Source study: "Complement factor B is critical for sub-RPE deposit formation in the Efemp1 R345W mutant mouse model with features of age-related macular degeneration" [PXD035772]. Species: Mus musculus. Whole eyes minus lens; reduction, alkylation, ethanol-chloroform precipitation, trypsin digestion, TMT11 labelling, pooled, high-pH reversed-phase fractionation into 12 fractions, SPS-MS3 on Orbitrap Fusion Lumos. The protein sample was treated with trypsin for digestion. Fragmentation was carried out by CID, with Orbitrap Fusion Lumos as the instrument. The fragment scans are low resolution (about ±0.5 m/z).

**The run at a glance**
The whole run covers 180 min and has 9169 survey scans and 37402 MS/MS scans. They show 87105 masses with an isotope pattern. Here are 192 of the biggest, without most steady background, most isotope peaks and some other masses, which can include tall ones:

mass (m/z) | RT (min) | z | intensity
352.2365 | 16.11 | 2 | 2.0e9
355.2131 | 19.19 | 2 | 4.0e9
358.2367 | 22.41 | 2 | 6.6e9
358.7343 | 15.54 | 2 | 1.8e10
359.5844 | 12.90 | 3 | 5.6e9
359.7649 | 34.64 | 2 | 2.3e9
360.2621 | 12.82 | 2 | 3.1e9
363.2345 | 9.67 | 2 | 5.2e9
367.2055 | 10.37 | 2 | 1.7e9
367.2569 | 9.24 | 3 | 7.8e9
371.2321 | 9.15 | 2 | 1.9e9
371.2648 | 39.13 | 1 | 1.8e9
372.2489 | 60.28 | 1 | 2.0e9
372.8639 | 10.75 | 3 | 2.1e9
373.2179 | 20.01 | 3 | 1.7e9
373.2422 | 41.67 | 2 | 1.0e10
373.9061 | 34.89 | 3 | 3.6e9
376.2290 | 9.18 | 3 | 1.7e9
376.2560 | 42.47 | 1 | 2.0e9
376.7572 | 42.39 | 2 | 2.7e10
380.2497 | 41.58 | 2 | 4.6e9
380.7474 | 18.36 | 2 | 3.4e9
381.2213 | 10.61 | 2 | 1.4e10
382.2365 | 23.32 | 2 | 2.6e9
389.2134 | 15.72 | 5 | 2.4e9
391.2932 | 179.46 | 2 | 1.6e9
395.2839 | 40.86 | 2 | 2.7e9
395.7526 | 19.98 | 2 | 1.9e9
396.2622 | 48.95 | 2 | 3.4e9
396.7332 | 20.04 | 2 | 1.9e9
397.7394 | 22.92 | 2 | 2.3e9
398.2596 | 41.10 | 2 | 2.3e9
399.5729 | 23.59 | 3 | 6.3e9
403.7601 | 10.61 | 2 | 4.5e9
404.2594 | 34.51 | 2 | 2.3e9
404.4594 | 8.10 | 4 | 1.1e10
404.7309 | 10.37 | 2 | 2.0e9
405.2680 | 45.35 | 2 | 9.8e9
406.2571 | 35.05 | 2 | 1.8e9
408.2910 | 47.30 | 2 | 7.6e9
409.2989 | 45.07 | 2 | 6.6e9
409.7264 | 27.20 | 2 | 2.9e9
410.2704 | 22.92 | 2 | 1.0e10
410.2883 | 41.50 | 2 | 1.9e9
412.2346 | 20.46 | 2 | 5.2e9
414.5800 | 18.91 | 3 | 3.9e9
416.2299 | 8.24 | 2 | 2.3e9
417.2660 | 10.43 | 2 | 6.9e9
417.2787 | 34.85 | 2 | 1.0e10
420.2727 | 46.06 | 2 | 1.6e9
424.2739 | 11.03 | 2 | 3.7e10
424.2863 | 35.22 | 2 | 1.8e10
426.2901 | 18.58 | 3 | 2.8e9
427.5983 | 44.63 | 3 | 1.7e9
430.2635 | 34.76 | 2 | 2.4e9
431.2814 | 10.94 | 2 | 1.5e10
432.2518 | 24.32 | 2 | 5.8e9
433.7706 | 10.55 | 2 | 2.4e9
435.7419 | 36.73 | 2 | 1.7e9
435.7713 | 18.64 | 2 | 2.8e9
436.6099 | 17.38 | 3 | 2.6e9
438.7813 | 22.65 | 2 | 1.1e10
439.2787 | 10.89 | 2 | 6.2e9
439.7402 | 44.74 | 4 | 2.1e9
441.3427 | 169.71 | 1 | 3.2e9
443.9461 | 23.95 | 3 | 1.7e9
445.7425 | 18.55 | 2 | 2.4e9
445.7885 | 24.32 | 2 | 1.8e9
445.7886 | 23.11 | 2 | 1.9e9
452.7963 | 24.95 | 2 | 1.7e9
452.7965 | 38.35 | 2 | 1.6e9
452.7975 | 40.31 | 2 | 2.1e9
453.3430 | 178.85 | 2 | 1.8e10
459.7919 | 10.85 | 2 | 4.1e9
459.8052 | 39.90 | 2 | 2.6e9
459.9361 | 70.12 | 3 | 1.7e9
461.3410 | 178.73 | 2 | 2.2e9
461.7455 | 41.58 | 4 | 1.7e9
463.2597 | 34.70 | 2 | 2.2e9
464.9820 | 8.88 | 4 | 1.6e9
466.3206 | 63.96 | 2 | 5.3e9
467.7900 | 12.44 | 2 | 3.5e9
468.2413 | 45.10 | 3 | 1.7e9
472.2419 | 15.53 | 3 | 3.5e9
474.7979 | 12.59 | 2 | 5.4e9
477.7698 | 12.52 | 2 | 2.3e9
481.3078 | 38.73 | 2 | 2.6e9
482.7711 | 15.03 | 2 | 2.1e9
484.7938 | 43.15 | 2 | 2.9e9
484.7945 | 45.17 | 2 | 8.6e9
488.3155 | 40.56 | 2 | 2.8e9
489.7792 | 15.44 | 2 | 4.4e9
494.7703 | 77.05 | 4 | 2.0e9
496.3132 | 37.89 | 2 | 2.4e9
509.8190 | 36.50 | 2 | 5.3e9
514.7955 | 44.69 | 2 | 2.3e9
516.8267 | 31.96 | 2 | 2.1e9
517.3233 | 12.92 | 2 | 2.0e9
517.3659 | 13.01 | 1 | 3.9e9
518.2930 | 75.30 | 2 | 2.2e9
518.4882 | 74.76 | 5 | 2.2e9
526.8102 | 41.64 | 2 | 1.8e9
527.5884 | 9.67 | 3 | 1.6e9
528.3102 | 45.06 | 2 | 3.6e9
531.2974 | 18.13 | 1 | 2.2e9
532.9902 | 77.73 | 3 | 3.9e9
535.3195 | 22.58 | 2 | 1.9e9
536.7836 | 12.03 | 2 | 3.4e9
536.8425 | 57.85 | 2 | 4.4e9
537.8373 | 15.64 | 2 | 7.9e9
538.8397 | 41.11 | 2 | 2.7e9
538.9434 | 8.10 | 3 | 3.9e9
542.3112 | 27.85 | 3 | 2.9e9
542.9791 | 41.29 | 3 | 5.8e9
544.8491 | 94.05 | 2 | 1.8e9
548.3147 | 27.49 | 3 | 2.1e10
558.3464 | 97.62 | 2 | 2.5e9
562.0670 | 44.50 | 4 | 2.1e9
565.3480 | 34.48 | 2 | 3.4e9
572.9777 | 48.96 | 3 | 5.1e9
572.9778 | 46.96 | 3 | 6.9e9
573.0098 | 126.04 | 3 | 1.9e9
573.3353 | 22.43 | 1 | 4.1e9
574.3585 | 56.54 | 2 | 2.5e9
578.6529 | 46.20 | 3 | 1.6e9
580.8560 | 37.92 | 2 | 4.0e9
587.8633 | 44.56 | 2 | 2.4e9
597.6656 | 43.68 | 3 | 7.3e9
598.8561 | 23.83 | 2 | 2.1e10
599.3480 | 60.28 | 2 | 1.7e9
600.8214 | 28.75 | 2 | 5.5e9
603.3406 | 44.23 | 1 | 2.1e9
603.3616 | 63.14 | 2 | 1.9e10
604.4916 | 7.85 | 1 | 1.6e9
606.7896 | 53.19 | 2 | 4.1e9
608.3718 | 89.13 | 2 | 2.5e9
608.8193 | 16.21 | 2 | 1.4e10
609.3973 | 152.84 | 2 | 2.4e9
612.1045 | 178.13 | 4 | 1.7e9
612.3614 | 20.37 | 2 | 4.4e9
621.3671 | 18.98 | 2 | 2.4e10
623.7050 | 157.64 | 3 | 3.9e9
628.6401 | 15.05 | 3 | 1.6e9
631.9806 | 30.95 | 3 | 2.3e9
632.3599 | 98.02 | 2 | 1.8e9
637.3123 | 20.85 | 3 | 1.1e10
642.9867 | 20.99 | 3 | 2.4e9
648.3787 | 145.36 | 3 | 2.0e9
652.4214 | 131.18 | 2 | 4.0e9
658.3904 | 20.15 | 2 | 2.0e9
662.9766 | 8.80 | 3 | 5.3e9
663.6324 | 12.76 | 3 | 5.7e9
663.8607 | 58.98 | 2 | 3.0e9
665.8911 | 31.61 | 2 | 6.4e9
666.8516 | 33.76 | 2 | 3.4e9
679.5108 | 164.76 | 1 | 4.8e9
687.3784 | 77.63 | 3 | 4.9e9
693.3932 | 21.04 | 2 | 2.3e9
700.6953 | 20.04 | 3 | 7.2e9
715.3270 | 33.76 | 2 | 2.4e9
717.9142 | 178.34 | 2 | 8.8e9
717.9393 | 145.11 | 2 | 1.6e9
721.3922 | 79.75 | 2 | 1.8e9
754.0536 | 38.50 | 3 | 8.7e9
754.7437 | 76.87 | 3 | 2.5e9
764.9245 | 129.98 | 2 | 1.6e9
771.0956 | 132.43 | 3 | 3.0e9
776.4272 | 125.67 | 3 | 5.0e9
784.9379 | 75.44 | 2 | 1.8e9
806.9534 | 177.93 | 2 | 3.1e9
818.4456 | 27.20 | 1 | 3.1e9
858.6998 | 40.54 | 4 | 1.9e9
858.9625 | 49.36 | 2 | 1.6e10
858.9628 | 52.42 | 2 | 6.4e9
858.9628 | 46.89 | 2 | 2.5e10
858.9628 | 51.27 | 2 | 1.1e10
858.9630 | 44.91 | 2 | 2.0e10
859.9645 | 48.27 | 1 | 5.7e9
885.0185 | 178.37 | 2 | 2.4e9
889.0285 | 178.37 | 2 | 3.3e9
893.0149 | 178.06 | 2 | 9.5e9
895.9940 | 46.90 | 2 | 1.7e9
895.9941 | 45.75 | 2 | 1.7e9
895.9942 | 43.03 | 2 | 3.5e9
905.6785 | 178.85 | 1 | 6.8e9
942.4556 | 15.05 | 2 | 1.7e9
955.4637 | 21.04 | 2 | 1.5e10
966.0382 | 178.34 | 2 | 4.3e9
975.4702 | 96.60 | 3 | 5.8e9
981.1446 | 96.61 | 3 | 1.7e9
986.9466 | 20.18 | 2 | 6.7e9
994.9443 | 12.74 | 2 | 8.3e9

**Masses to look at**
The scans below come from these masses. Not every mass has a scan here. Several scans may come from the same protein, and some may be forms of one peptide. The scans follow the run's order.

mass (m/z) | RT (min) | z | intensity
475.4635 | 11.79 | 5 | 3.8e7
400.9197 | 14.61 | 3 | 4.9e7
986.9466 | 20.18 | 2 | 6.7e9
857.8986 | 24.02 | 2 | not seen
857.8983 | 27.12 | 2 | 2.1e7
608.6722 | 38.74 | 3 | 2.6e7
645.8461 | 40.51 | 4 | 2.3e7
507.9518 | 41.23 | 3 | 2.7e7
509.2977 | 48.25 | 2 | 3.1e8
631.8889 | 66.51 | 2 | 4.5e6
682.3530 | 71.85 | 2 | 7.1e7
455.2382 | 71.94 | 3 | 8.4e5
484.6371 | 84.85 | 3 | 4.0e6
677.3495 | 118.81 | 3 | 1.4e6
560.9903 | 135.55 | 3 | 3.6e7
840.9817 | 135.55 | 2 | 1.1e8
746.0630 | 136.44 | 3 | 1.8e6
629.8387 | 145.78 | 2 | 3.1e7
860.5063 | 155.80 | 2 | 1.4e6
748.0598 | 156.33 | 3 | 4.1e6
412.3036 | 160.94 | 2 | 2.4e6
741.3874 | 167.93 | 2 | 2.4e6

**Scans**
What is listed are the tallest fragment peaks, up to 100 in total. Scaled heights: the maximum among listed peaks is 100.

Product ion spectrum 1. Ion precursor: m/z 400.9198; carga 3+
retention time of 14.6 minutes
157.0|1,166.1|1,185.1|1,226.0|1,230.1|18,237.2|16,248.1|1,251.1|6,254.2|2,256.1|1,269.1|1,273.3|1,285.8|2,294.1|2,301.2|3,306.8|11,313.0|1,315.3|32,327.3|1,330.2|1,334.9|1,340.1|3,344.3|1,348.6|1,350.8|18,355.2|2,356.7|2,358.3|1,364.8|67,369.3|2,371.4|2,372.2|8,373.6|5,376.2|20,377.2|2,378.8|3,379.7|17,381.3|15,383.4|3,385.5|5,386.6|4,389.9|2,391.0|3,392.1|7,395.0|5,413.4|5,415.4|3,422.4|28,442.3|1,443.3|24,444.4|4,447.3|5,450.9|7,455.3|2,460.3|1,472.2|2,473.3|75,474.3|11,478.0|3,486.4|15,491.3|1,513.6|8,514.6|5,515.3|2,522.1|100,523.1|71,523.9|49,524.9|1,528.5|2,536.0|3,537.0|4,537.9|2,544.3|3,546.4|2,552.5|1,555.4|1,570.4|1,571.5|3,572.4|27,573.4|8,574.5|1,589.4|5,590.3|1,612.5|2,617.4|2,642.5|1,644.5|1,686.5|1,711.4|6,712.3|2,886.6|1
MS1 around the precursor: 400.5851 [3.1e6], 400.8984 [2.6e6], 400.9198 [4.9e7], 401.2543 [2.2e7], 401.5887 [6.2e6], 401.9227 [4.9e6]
Peak labels: y_1 = 376.2 | y_2 = 473.3 | y_2^2 = 237.2 | y_3^2 = 315.3 | y_4^2 = 379.7 | y_6^2 = 450.9 | b_1 = 301.2 | b_2 = 372.2 | b_3 = 443.3 | b_4 = 572.4 | b_5^2 = 364.8 | b_6^2 = 413.4 | b_5-NH3 = 711.4 | y_1 M+1 = 377.2 | b_3 M+1 = 444.4 | y_2 M+1 = 474.3 | b_4 M+1 = 573.4 | b_5-NH3 M+1 = 712.3
Proposed peptide: [TMT6plex]-AAAERPK[TMT6plex]
Confidence: 0.99

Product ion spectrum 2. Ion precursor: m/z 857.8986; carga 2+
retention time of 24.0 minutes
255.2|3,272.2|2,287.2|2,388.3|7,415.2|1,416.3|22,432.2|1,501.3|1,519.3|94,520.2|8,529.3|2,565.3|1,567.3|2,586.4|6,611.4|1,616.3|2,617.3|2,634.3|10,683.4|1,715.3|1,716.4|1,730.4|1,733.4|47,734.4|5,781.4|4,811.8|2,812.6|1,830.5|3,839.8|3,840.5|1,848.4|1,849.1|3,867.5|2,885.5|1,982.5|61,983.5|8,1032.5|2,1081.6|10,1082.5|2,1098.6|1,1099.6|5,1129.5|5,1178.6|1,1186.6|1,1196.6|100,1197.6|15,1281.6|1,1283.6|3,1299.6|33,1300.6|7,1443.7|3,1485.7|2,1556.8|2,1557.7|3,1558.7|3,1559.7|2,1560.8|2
Peak labels: y_2 = 272.2 | y_3 = 432.2 | y_4 = 519.3 | y_5 = 634.3 | y_6 = 733.4 | y_10 = 1129.5 | y_12 = 1299.6 | b_1 = 287.2 | b_2 = 416.3 | b_4 = 586.4 | b_5 = 683.4 | b_7 = 867.5 | b_8 = 982.5 | b_9 = 1081.6 | b_10 = 1196.6 | b_11 = 1283.6 | b_12 = 1443.7 | y_2-NH3 = 255.2 | y_5-NH3 = 617.3 | y_7-H2O = 830.5 | b_10-H2O = 1178.6 | a_2 = 388.3 | parent-H2O^2 = 849.1 | y_4 M+1 = 520.2 | y_6 M+1 = 734.4 | b_8 M+1 = 983.5 | b_9 M+1 = 1082.5 | b_10 M+1 = 1197.6 | y_12 M+1 = 1300.6
Proposed peptide: [TMT6plex]-GEP[Oxidation]GPP[Oxidation]ADVDSC[Carbamidomethyl]PR
Confidence: 0.75

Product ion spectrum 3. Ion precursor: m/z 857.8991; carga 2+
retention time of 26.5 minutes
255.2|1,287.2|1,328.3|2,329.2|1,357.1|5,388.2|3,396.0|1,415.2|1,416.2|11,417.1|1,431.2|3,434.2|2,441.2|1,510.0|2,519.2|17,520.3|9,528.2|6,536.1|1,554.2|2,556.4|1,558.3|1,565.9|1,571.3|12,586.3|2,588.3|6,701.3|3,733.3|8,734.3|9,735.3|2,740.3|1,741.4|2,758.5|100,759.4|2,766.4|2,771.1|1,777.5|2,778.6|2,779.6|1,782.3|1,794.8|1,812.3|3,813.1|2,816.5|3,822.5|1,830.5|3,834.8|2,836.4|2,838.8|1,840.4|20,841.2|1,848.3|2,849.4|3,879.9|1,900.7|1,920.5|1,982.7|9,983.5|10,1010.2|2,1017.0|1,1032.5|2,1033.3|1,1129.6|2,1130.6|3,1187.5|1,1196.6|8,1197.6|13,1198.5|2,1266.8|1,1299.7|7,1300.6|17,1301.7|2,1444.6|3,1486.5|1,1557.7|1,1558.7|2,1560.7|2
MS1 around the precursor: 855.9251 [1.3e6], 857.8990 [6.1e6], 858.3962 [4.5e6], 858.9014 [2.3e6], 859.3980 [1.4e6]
Peak labels: y_4 = 519.2 | y_6 = 733.3 | y_9 = 1032.5 | y_12 = 1299.7 | b_2 = 416.2 | b_4 = 586.3 | b_8 = 982.7 | b_10 = 1196.6 | a_2 = 388.2 | b_2 M+1 = 417.1 | y_9 M+1 = 1033.3
Proposed peptide: [TMT6plex]-GEP[Oxidation]GPP[Oxidation]ADVDSC[Carbamidomethyl]PR
Confidence: 0.65
Also possible: [TMT6plex]-GEP[Oxidation]GP[Oxidation]PADVDSC[Carbamidomethyl]PR 0.10
The peaks do not settle the modification site.

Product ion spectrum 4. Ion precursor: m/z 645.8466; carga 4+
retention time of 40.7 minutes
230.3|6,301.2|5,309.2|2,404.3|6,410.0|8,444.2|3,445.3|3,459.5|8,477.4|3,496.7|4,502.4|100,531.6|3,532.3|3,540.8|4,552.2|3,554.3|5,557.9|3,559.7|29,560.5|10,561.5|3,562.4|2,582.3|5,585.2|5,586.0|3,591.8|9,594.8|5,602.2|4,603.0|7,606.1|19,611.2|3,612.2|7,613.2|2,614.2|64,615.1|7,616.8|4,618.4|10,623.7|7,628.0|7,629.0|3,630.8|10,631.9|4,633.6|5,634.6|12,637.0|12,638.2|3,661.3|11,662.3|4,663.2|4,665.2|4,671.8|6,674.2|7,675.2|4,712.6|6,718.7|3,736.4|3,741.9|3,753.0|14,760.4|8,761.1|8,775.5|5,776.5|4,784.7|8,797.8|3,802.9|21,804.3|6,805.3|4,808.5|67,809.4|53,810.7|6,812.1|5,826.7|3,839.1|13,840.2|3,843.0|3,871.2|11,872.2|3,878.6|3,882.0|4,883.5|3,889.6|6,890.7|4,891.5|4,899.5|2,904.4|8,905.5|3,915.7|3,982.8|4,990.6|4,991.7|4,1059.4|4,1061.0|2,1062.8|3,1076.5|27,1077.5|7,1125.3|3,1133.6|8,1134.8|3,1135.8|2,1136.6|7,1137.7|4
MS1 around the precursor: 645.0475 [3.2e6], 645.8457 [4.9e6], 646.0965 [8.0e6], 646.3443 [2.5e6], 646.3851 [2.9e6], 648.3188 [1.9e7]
Peak labels: y_7^2 = 614.2 | y_9^2 = 753.0 | y_9^3 = 502.4 | y_11^2 = 839.1 | y_11^3 = 559.7 | y_17^3 = 761.1 | b_1 = 301.2 | b_4 = 532.3 | b_5 = 661.3 | b_6 = 775.5 | b_7 = 904.4 | b_9 = 1076.5 | b_5 M+1 = 662.3 | b_7 M+1 = 905.5 | b_9 M+1 = 1077.5
Proposed peptide: [TMT6plex]-ASGSENEGDYNPGRK[TMT6plex]PSK[TMT6plex]
Confidence: 0.99

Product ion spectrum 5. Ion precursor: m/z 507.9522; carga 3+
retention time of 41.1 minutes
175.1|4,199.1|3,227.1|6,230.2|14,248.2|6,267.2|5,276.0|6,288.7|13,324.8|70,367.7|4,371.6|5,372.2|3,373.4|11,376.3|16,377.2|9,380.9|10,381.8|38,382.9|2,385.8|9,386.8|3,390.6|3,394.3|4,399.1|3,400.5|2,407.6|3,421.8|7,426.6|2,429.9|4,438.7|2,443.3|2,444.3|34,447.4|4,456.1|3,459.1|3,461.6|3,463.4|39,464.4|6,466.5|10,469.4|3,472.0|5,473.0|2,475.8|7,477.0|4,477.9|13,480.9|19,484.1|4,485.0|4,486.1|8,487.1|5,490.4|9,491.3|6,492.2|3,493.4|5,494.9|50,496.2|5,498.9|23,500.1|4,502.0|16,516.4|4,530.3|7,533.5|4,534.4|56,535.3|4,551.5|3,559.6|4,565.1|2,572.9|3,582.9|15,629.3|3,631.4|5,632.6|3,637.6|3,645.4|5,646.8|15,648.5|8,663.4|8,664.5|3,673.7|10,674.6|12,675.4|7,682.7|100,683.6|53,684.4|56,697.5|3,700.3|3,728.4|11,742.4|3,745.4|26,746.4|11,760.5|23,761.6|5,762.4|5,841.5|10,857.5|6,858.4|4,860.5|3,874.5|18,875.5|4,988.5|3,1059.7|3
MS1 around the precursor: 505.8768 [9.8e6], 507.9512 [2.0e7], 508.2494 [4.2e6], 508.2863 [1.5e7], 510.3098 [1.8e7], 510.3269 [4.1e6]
Peak labels: y_1 = 376.3 | y_2 = 463.4 | y_3 = 534.4 | y_4 = 663.4 | y_5 = 760.5 | y_5^2 = 380.9 | y_6 = 874.5 | b_2 = 533.5 | b_3 = 648.5 | b_3^2 = 324.8 | b_4^2 = 381.8 | b_6 = 988.5 | b_6^2 = 494.9 | b_7^2 = 530.3 | b_4-NH3 = 745.4 | b_5-H2O = 841.5 | parent-H2O^3 = 502.0 | y_2 M+1 = 464.4 | y_3 M+1 = 535.3 | y_4 M+1 = 664.5 | b_4-NH3 M+1 = 746.4 | y_5 M+1 = 761.6 | y_6 M+1 = 875.5
Proposed peptide: [TMT6plex]-FRDNPEASK[TMT6plex]
Confidence: 0.99

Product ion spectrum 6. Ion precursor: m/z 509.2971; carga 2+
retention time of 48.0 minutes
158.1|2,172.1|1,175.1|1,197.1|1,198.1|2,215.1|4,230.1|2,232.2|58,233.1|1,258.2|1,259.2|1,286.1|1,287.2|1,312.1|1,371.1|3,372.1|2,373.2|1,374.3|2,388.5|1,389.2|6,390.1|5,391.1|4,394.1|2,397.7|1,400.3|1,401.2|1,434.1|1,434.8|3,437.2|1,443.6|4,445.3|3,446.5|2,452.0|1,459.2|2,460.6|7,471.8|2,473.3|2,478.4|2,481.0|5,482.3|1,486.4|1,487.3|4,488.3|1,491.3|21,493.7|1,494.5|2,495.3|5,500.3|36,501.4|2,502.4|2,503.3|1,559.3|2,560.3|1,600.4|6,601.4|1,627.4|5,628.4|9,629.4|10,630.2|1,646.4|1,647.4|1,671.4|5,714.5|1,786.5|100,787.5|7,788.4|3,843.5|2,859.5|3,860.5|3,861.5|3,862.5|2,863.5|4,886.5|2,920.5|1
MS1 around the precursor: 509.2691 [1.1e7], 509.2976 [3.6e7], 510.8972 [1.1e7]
Peak labels: y_2 = 232.2 | b_2 = 374.3 | b_3 = 487.3 | b_4 = 600.4 | b_5 = 671.4 | b_6 = 786.5 | b_7 = 843.5 | y_1-NH3 = 158.1 | y_2-NH3 = 215.1 | y_6-NH3 = 627.4 | parent-H2O^2 = 500.3 | b_3 M+1 = 488.3 | b_4 M+1 = 601.4 | b_6 M+1 = 787.5
Proposed peptide: [TMT6plex]-GSLLADGR
Confidence: 0.99

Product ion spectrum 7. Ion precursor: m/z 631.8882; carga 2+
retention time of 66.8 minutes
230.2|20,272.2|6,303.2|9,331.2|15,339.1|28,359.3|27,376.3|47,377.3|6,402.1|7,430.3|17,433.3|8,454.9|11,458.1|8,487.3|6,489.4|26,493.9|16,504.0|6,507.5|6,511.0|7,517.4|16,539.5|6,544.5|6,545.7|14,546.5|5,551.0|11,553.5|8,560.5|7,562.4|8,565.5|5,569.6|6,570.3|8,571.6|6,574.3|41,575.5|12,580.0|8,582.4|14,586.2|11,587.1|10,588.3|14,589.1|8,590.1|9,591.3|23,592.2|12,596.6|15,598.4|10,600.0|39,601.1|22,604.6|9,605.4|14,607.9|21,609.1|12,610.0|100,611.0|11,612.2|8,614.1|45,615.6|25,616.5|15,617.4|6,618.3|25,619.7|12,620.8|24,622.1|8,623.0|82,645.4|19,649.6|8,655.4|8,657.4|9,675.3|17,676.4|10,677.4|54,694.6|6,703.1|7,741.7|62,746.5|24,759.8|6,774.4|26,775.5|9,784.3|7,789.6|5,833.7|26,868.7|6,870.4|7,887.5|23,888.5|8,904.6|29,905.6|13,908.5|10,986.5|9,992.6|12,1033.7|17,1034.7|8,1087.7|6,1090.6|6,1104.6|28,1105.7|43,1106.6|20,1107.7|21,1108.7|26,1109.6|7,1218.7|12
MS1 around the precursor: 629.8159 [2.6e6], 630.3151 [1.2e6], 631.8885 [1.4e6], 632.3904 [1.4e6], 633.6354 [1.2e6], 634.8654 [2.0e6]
Peak labels: y_1 = 376.3 | y_2 = 489.4 | y_3 = 588.3 | y_4 = 645.4 | y_5 = 746.5 | y_6 = 833.7 | y_7 = 904.6 | b_1 = 359.3 | b_2 = 430.3 | b_3 = 517.4 | b_4 = 618.3 | b_5 = 675.3 | b_6 = 774.4 | b_7 = 887.5 | b_5-H2O = 657.4 | a_1 = 331.2 | parent-H2O^2 = 623.0 | y_1 M+1 = 377.3 | b_6 M+1 = 775.5 | b_7 M+1 = 888.5 | y_7 M+1 = 905.6
Proposed peptide: [TMT6plex]-EASTGVLK[TMT6plex]
Confidence: 0.99

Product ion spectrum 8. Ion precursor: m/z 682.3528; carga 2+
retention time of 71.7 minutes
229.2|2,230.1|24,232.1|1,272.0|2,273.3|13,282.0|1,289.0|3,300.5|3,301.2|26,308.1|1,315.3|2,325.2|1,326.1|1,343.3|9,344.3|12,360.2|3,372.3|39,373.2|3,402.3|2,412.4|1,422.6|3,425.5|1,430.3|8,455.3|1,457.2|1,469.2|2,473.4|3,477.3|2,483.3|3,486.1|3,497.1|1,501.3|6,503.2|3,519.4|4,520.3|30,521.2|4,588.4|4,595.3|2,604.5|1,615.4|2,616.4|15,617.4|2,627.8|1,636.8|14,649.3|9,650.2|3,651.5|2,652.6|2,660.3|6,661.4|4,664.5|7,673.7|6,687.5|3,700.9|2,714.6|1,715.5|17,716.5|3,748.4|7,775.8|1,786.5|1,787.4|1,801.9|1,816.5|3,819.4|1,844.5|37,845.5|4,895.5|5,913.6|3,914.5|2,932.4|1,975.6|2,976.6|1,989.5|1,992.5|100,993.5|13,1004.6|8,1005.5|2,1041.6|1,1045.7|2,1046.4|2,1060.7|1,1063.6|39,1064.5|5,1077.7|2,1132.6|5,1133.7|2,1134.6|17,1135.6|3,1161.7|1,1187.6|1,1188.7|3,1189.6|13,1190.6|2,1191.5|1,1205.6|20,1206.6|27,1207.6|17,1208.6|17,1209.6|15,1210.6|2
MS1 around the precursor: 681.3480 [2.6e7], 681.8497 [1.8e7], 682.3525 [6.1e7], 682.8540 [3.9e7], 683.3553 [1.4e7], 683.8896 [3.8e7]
Peak labels: y_3 = 360.2 | y_4 = 520.3 | y_5 = 649.3 | y_6 = 748.4 | y_7 = 895.5 | y_8 = 992.5 | y_9 = 1063.6 | b_1 = 301.2 | b_2 = 372.3 | b_4 = 616.4 | b_5 = 715.5 | b_6 = 844.5 | b_7 = 1004.6 | b_8 = 1132.6 | b_9 = 1189.6 | y_3-NH3 = 343.3 | y_4-NH3 = 503.2 | a_1 = 273.3 | a_2 = 344.3 | a_4 = 588.4 | a_5 = 687.5 | a_6 = 816.5 | b_2 M+1 = 373.2 | y_4 M+1 = 521.2 | b_4 M+1 = 617.4 | y_5 M+1 = 650.2 | b_5 M+1 = 716.5 | b_6 M+1 = 845.5 | y_8 M+1 = 993.5 | b_7 M+1 = 1005.5 | y_9 M+1 = 1064.5 | b_8 M+1 = 1133.7 | b_9 M+1 = 1190.6
Proposed peptide: [TMT6plex]-AAPFVEC[Carbamidomethyl]QGR
Confidence: 0.99

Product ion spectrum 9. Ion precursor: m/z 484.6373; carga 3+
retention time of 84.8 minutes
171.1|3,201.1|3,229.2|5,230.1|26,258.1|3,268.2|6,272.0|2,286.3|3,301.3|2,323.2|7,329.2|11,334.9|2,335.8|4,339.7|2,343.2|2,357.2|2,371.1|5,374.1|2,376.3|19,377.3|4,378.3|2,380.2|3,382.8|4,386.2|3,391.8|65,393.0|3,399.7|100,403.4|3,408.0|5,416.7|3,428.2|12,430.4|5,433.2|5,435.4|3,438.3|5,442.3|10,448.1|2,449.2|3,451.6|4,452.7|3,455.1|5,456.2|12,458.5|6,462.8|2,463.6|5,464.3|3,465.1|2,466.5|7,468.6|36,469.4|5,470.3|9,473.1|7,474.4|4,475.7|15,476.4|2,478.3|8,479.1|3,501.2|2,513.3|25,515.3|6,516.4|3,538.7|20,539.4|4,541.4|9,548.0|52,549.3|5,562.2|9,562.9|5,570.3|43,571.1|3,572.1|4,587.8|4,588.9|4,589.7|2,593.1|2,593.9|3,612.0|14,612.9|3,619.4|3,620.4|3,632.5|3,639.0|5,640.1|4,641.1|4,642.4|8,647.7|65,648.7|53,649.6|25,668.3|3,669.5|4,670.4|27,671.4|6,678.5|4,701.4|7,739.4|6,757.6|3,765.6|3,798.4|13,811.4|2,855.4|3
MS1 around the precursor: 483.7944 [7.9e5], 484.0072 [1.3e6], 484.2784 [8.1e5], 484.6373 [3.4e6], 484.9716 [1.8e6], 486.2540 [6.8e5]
Peak labels: y_1 = 376.3 | y_4^2 = 391.8 | y_5^2 = 456.2 | y_7^2 = 562.2 | b_1 = 329.2 | b_2 = 442.3 | b_3 = 541.4 | b_4 = 670.4 | b_7^2 = 538.7 | a_1 = 301.3 | a_3 = 513.3 | y_1 M+1 = 377.3 | b_4 M+1 = 671.4
Proposed peptide: [TMT6plex]-VLVESYRK[TMT6plex]
Confidence: 0.98

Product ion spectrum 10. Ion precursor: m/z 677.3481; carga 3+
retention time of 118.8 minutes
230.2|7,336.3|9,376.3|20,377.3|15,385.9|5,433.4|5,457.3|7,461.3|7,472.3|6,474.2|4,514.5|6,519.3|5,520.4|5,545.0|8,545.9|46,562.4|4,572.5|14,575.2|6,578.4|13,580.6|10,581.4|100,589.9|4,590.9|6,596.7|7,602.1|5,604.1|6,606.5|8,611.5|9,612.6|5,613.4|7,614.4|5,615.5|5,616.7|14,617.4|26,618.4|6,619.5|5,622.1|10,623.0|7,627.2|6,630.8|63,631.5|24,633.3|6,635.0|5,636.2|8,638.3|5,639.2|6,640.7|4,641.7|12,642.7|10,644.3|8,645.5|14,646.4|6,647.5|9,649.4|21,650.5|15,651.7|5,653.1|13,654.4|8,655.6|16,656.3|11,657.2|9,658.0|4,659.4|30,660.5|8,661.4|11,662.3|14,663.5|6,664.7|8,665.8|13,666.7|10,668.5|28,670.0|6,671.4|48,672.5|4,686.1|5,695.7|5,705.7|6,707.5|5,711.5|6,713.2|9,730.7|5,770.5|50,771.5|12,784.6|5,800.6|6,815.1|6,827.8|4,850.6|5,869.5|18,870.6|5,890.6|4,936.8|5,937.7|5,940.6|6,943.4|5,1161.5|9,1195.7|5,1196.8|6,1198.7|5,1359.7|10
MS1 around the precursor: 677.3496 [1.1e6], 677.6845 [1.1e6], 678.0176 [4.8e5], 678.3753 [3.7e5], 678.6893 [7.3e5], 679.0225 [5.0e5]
Peak labels: y_4 = 461.3 | y_6 = 671.4 | y_6^2 = 336.3 | y_7 = 770.5 | y_8 = 869.5 | y_9 = 940.6 | y_13^2 = 707.5 | b_2 = 457.3 | b_3 = 617.4 | b_6 = 943.4 | b_7^2 = 545.9 | b_8 = 1161.5 | b_8^2 = 581.4 | b_9^2 = 630.8 | b_10 = 1359.7 | y_6-NH3 = 654.4 | b_8-H2O^2 = 572.5 | b_9-H2O^2 = 622.1 | b_3 M+1 = 618.4 | y_6 M+1 = 672.5 | y_7 M+1 = 771.5 | y_8 M+1 = 870.6
Proposed peptide: [TMT6plex]-NIC[Carbamidomethyl]PNDM[Oxidation]AVVPITANR
Confidence: 0.99

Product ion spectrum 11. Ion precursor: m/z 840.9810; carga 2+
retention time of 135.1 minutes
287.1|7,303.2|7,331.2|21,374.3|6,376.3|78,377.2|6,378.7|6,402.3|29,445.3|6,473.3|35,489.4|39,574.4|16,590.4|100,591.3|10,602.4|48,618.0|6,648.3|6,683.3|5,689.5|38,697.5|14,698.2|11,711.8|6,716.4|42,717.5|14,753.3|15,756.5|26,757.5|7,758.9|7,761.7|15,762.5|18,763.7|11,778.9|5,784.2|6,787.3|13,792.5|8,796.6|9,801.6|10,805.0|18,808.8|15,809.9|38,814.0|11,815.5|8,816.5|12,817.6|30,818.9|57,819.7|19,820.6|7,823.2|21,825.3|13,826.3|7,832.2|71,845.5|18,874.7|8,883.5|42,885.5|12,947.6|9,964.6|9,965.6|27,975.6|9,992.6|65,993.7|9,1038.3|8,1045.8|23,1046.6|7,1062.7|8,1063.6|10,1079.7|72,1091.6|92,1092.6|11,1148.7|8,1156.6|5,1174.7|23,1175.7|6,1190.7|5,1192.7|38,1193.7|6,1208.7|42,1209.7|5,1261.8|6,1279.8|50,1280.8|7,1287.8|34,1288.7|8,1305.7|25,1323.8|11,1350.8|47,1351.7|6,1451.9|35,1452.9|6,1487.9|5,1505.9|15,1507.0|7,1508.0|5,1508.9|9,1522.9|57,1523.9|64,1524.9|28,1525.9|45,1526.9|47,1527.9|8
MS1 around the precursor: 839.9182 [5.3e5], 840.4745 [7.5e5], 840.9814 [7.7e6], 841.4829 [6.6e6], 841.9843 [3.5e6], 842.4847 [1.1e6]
Peak labels: y_1 = 376.3 | y_2 = 489.4 | y_3 = 590.4 | y_4 = 689.5 | y_6 = 965.6 | y_7 = 1079.7 | y_8 = 1208.7 | y_9 = 1279.8 | y_10 = 1350.8 | b_1 = 331.2 | b_2 = 402.3 | b_3 = 473.3 | b_4 = 602.4 | b_5 = 716.4 | b_6 = 845.5 | b_7 = 992.6 | b_8 = 1091.6 | b_9 = 1192.7 | b_10 = 1305.7 | y_6-H2O = 947.6 | y_7-NH3 = 1062.7 | y_8-H2O = 1190.7 | y_9-H2O = 1261.8 | b_9-H2O = 1174.7 | b_10-H2O = 1287.8 | a_1 = 303.2 | a_2 = 374.3 | a_3 = 445.3 | a_4 = 574.4 | a_7 = 964.6 | a_8 = 1063.6 | parent-H2O^2 = 832.2 | y_1 M+1 = 377.2 | y_3 M+1 = 591.3 | b_5 M+1 = 717.5 | b_7 M+1 = 993.7 | b_8 M+1 = 1092.6 | b_9 M+1 = 1193.7 | y_8 M+1 = 1209.7 | y_9 M+1 = 1280.8 | y_10 M+1 = 1351.7
Proposed peptide: [TMT6plex]-TAAENEFVTLK[TMT6plex]
Confidence: 0.99

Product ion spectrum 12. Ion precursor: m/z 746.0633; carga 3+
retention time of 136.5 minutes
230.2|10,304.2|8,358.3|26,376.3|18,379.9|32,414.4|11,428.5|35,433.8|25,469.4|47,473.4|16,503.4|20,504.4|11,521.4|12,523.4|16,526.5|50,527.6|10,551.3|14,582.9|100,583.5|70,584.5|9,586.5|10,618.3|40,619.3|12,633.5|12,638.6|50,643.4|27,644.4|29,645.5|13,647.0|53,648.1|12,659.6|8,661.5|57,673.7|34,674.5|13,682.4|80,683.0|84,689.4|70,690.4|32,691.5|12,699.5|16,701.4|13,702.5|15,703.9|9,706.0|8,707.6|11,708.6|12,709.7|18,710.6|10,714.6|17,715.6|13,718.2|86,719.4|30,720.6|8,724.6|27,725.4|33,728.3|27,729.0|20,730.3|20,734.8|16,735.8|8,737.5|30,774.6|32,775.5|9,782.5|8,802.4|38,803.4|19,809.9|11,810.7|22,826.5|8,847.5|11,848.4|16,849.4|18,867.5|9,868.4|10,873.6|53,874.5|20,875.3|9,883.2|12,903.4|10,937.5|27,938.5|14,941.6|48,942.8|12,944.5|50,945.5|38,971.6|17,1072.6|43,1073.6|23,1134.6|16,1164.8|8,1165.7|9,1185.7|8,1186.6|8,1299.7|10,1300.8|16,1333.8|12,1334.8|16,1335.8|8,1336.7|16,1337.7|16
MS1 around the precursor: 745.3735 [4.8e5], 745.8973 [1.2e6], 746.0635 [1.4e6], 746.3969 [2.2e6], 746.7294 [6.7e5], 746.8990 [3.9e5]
Peak labels: y_4 = 503.4 | y_5 = 618.3 | y_6 = 689.4 | y_7 = 802.4 | y_8 = 873.6 | y_9 = 944.5 | y_10 = 1072.6 | y_11 = 1185.7 | y_12 = 1299.7 | b_2^2 = 358.3 | b_3^2 = 433.8 | b_4 = 937.5 | b_4^2 = 469.4 | b_5^2 = 526.5 | b_6 = 1164.8 | b_6^2 = 582.9 | b_7^2 = 647.0 | b_8^2 = 682.4 | b_9^2 = 718.2 | b_10^2 = 774.6 | b_12^2 = 867.5 | b_13^2 = 903.4 | y_5 M+1 = 619.3 | y_6 M+1 = 690.4 | y_7 M+1 = 803.4 | y_8 M+1 = 874.5 | b_4 M+1 = 938.5 | y_9 M+1 = 945.5 | y_10 M+1 = 1073.6
Proposed peptide: [TMT6plex]-K[TMT6plex]QC[Trioxidation]ANLQAAIADAEQR
Confidence: 0.90

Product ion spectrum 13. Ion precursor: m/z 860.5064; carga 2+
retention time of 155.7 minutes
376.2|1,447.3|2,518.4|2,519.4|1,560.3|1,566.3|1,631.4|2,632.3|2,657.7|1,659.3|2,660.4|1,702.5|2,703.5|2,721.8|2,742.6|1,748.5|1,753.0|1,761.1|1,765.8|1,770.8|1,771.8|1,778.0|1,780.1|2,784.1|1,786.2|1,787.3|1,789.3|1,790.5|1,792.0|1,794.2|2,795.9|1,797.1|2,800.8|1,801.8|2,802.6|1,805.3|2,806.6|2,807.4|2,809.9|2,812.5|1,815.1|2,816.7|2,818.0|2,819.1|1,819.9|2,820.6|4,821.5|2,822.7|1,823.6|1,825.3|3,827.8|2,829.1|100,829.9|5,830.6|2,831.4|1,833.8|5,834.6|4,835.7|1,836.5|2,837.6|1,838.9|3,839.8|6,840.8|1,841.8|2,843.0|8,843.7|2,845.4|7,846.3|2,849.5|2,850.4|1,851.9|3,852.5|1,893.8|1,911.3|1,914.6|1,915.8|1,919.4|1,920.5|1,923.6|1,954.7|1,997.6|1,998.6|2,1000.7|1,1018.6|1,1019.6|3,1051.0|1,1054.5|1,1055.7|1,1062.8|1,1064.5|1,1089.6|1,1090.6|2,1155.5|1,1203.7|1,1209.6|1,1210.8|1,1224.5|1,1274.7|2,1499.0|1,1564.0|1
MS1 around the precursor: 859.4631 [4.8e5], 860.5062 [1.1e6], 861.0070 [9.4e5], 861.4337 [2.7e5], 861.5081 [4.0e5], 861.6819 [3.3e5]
Peak labels: y_2 = 447.3 | y_5 = 702.5
Proposed peptide: [TMT6plex]-DTNVM[Oxidation]LVALAAK[TMT6plex]
Confidence: 0.90

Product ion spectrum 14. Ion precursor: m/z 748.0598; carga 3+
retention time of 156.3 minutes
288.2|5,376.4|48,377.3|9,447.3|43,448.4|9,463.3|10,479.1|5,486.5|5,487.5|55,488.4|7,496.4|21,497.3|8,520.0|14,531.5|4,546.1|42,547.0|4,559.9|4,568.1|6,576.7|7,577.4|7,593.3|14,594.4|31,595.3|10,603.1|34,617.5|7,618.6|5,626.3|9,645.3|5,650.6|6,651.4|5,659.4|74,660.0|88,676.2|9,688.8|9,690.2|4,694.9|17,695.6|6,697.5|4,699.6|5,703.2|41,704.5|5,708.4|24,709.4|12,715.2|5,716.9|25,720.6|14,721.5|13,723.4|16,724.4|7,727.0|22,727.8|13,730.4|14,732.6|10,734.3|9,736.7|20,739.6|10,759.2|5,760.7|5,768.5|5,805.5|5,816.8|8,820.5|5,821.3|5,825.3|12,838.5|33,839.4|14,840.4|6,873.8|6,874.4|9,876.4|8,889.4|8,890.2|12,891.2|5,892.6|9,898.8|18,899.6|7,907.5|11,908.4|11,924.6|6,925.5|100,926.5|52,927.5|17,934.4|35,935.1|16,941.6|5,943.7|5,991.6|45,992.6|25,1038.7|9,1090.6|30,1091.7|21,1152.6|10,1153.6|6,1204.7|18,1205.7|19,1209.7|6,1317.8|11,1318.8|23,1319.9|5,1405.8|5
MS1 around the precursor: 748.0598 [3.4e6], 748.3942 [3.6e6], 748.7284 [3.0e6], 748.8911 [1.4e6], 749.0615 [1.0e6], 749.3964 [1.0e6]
Peak labels: y_1 = 376.4 | y_2 = 447.3 | y_3 = 594.4 | y_4 = 723.4 | y_5 = 838.5 | y_6 = 925.5 | y_7 = 1038.7 | y_7^2 = 520.0 | y_8 = 1152.6 | y_9^2 = 626.3 | y_10^2 = 676.2 | b_3 = 593.3 | b_4 = 708.4 | b_5 = 805.5 | b_6 = 892.6 | b_7 = 991.6 | b_8 = 1090.6 | b_8^2 = 546.1 | b_9 = 1204.7 | b_9^2 = 603.1 | b_10 = 1317.8 | b_10^2 = 659.4 | b_11^2 = 703.2 | b_12^2 = 760.7 | b_14^2 = 898.8 | b_15^2 = 934.4 | y_5-H2O = 820.5 | y_6-H2O = 907.5 | b_6-H2O = 874.4 | y_6^2 or b_2-NH3 = 463.3 | y_13^2 or b_13^2 = 825.3 | y_1 M+1 = 377.3 | y_2 M+1 = 448.4 | y_3 M+1 = 595.3 | b_4 M+1 = 709.4 | y_4 M+1 = 724.4 | y_5 M+1 = 839.4 | y_6 M+1 = 926.5 | b_7 M+1 = 992.6 | b_8 M+1 = 1091.7 | y_8 M+1 = 1153.6
Proposed peptide: [TMT6plex]-YSIDPSVVNISDEM[Oxidation]AK[TMT6plex]
Confidence: 0.99

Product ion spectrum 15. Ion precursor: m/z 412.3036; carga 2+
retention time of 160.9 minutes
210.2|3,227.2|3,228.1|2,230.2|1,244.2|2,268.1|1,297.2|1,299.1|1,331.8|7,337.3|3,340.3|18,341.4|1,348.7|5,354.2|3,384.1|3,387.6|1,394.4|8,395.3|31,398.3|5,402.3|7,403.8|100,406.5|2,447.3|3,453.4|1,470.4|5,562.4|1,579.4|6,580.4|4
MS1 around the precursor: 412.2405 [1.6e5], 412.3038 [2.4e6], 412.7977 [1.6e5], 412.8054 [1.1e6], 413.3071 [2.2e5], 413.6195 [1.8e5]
Peak labels: none made
Proposed peptide: unassigned

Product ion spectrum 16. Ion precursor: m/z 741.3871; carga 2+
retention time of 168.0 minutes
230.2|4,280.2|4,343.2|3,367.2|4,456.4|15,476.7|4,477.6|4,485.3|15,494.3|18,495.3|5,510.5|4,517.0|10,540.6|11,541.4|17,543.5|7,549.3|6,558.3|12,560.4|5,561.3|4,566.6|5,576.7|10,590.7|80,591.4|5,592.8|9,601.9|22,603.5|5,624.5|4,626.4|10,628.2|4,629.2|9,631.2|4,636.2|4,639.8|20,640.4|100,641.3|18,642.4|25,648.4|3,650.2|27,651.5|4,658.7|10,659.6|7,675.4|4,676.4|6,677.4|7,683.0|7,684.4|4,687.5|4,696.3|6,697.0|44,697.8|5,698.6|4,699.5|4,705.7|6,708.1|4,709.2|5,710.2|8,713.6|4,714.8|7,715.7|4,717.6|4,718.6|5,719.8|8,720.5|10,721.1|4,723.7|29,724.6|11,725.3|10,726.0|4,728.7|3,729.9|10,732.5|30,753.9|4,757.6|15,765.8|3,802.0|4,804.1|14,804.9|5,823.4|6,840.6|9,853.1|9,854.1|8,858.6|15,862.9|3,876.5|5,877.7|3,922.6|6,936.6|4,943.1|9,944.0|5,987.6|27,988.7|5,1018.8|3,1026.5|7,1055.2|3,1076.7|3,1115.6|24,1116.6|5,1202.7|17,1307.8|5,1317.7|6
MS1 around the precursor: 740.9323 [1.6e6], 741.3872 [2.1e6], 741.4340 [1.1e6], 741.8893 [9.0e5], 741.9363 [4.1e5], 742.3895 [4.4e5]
Peak labels: y_2 = 280.2 | y_3 = 367.2 | y_4 = 495.3 | y_6 = 725.3 | y_9 = 1026.5 | b_1 = 343.2 | b_2 = 456.4 | b_3 = 543.5 | b_4 = 642.4 | b_5 = 757.6 | b_6 = 858.6 | b_7 = 987.6 | b_8 = 1115.6 | b_9 = 1202.7 | y_7-NH3 = 823.4 | b_4-H2O = 624.5 | b_6-H2O = 840.6 | parent-H2O^2 = 732.5 | b_7 M+1 = 988.7 | b_8 M+1 = 1116.6
Proposed peptide: [TMT6plex]-LISVDTEQSNF
Confidence: 0.99

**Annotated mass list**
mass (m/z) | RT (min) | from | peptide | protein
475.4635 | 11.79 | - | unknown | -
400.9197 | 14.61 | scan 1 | [TMT6plex]-AAAERPK[TMT6plex] | Top2b
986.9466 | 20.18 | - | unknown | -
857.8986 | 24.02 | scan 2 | [TMT6plex]-GEP[Oxidation]GPP[Oxidation]ADVDSC[Carbamidomethyl]PR (uncertain) | Col4a4, if the peptide is right
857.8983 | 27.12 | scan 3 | [TMT6plex]-GEP[Oxidation]GPP[Oxidation]ADVDSC[Carbamidomethyl]PR (uncertain) | Col4a4, if the peptide is right
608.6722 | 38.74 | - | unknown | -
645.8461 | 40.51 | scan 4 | [TMT6plex]-ASGSENEGDYNPGRK[TMT6plex]PSK[TMT6plex] | Top2b
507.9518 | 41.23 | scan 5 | [TMT6plex]-FRDNPEASK[TMT6plex] | Dock9
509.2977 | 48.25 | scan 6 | [TMT6plex]-GSLLADGR | Cp
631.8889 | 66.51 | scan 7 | [TMT6plex]-EASTGVLK[TMT6plex] | Ckap5
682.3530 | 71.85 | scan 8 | [TMT6plex]-AAPFVEC[Carbamidomethyl]QGR | Col4a4
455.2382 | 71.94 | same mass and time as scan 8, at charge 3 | [TMT6plex]-AAPFVEC[Carbamidomethyl]QGR | Col4a4
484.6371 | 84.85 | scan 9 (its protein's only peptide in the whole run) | [TMT6plex]-VLVESYRK[TMT6plex] | Nxn (rests on one peptide)
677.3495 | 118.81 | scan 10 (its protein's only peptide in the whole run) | [TMT6plex]-NIC[Carbamidomethyl]PNDM[Oxidation]AVVPITANR | Pip (rests on one peptide)
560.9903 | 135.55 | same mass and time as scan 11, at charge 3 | [TMT6plex]-TAAENEFVTLK[TMT6plex] | Krt6a (or a close relative)
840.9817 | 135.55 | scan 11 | [TMT6plex]-TAAENEFVTLK[TMT6plex] | Krt6a (or a close relative)
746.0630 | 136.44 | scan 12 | [TMT6plex]-K[TMT6plex]QC[Trioxidation]ANLQAAIADAEQR | Krt6a (or a close relative)
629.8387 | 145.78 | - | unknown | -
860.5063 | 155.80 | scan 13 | [TMT6plex]-DTNVM[Oxidation]LVALAAK[TMT6plex] | Ckap5
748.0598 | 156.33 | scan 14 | [TMT6plex]-YSIDPSVVNISDEM[Oxidation]AK[TMT6plex] | Slc4a7
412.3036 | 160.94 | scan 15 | unknown | -
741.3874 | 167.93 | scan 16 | [TMT6plex]-LISVDTEQSNF | Cp

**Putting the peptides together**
- Scans 1 and 4: 2 peptides of DNA topoisomerase 2-beta (Top2b, Q64511). These scans cover residues 1351-1357 and 1536-1553 of its 1612 residues.
- Scans 6 and 16: 2 peptides of Ceruloplasmin (Cp, Q61147). These scans cover residues 44-54 and 558-565 of its 1061 residues.
- Scans 7 and 13: 2 peptides of Cytoskeleton-associated protein 5 (Ckap5, A2AGT5). These scans cover residues 331-342 and 1633-1640 of its 2032 residues.
- Scans 11 and 12: 2 peptides of Keratin, type II cytoskeletal 6A (Krt6a, P50446). These scans cover residues 250-260 and 389-404 of its 553 residues. 1 of the peptides could also come from a close relative.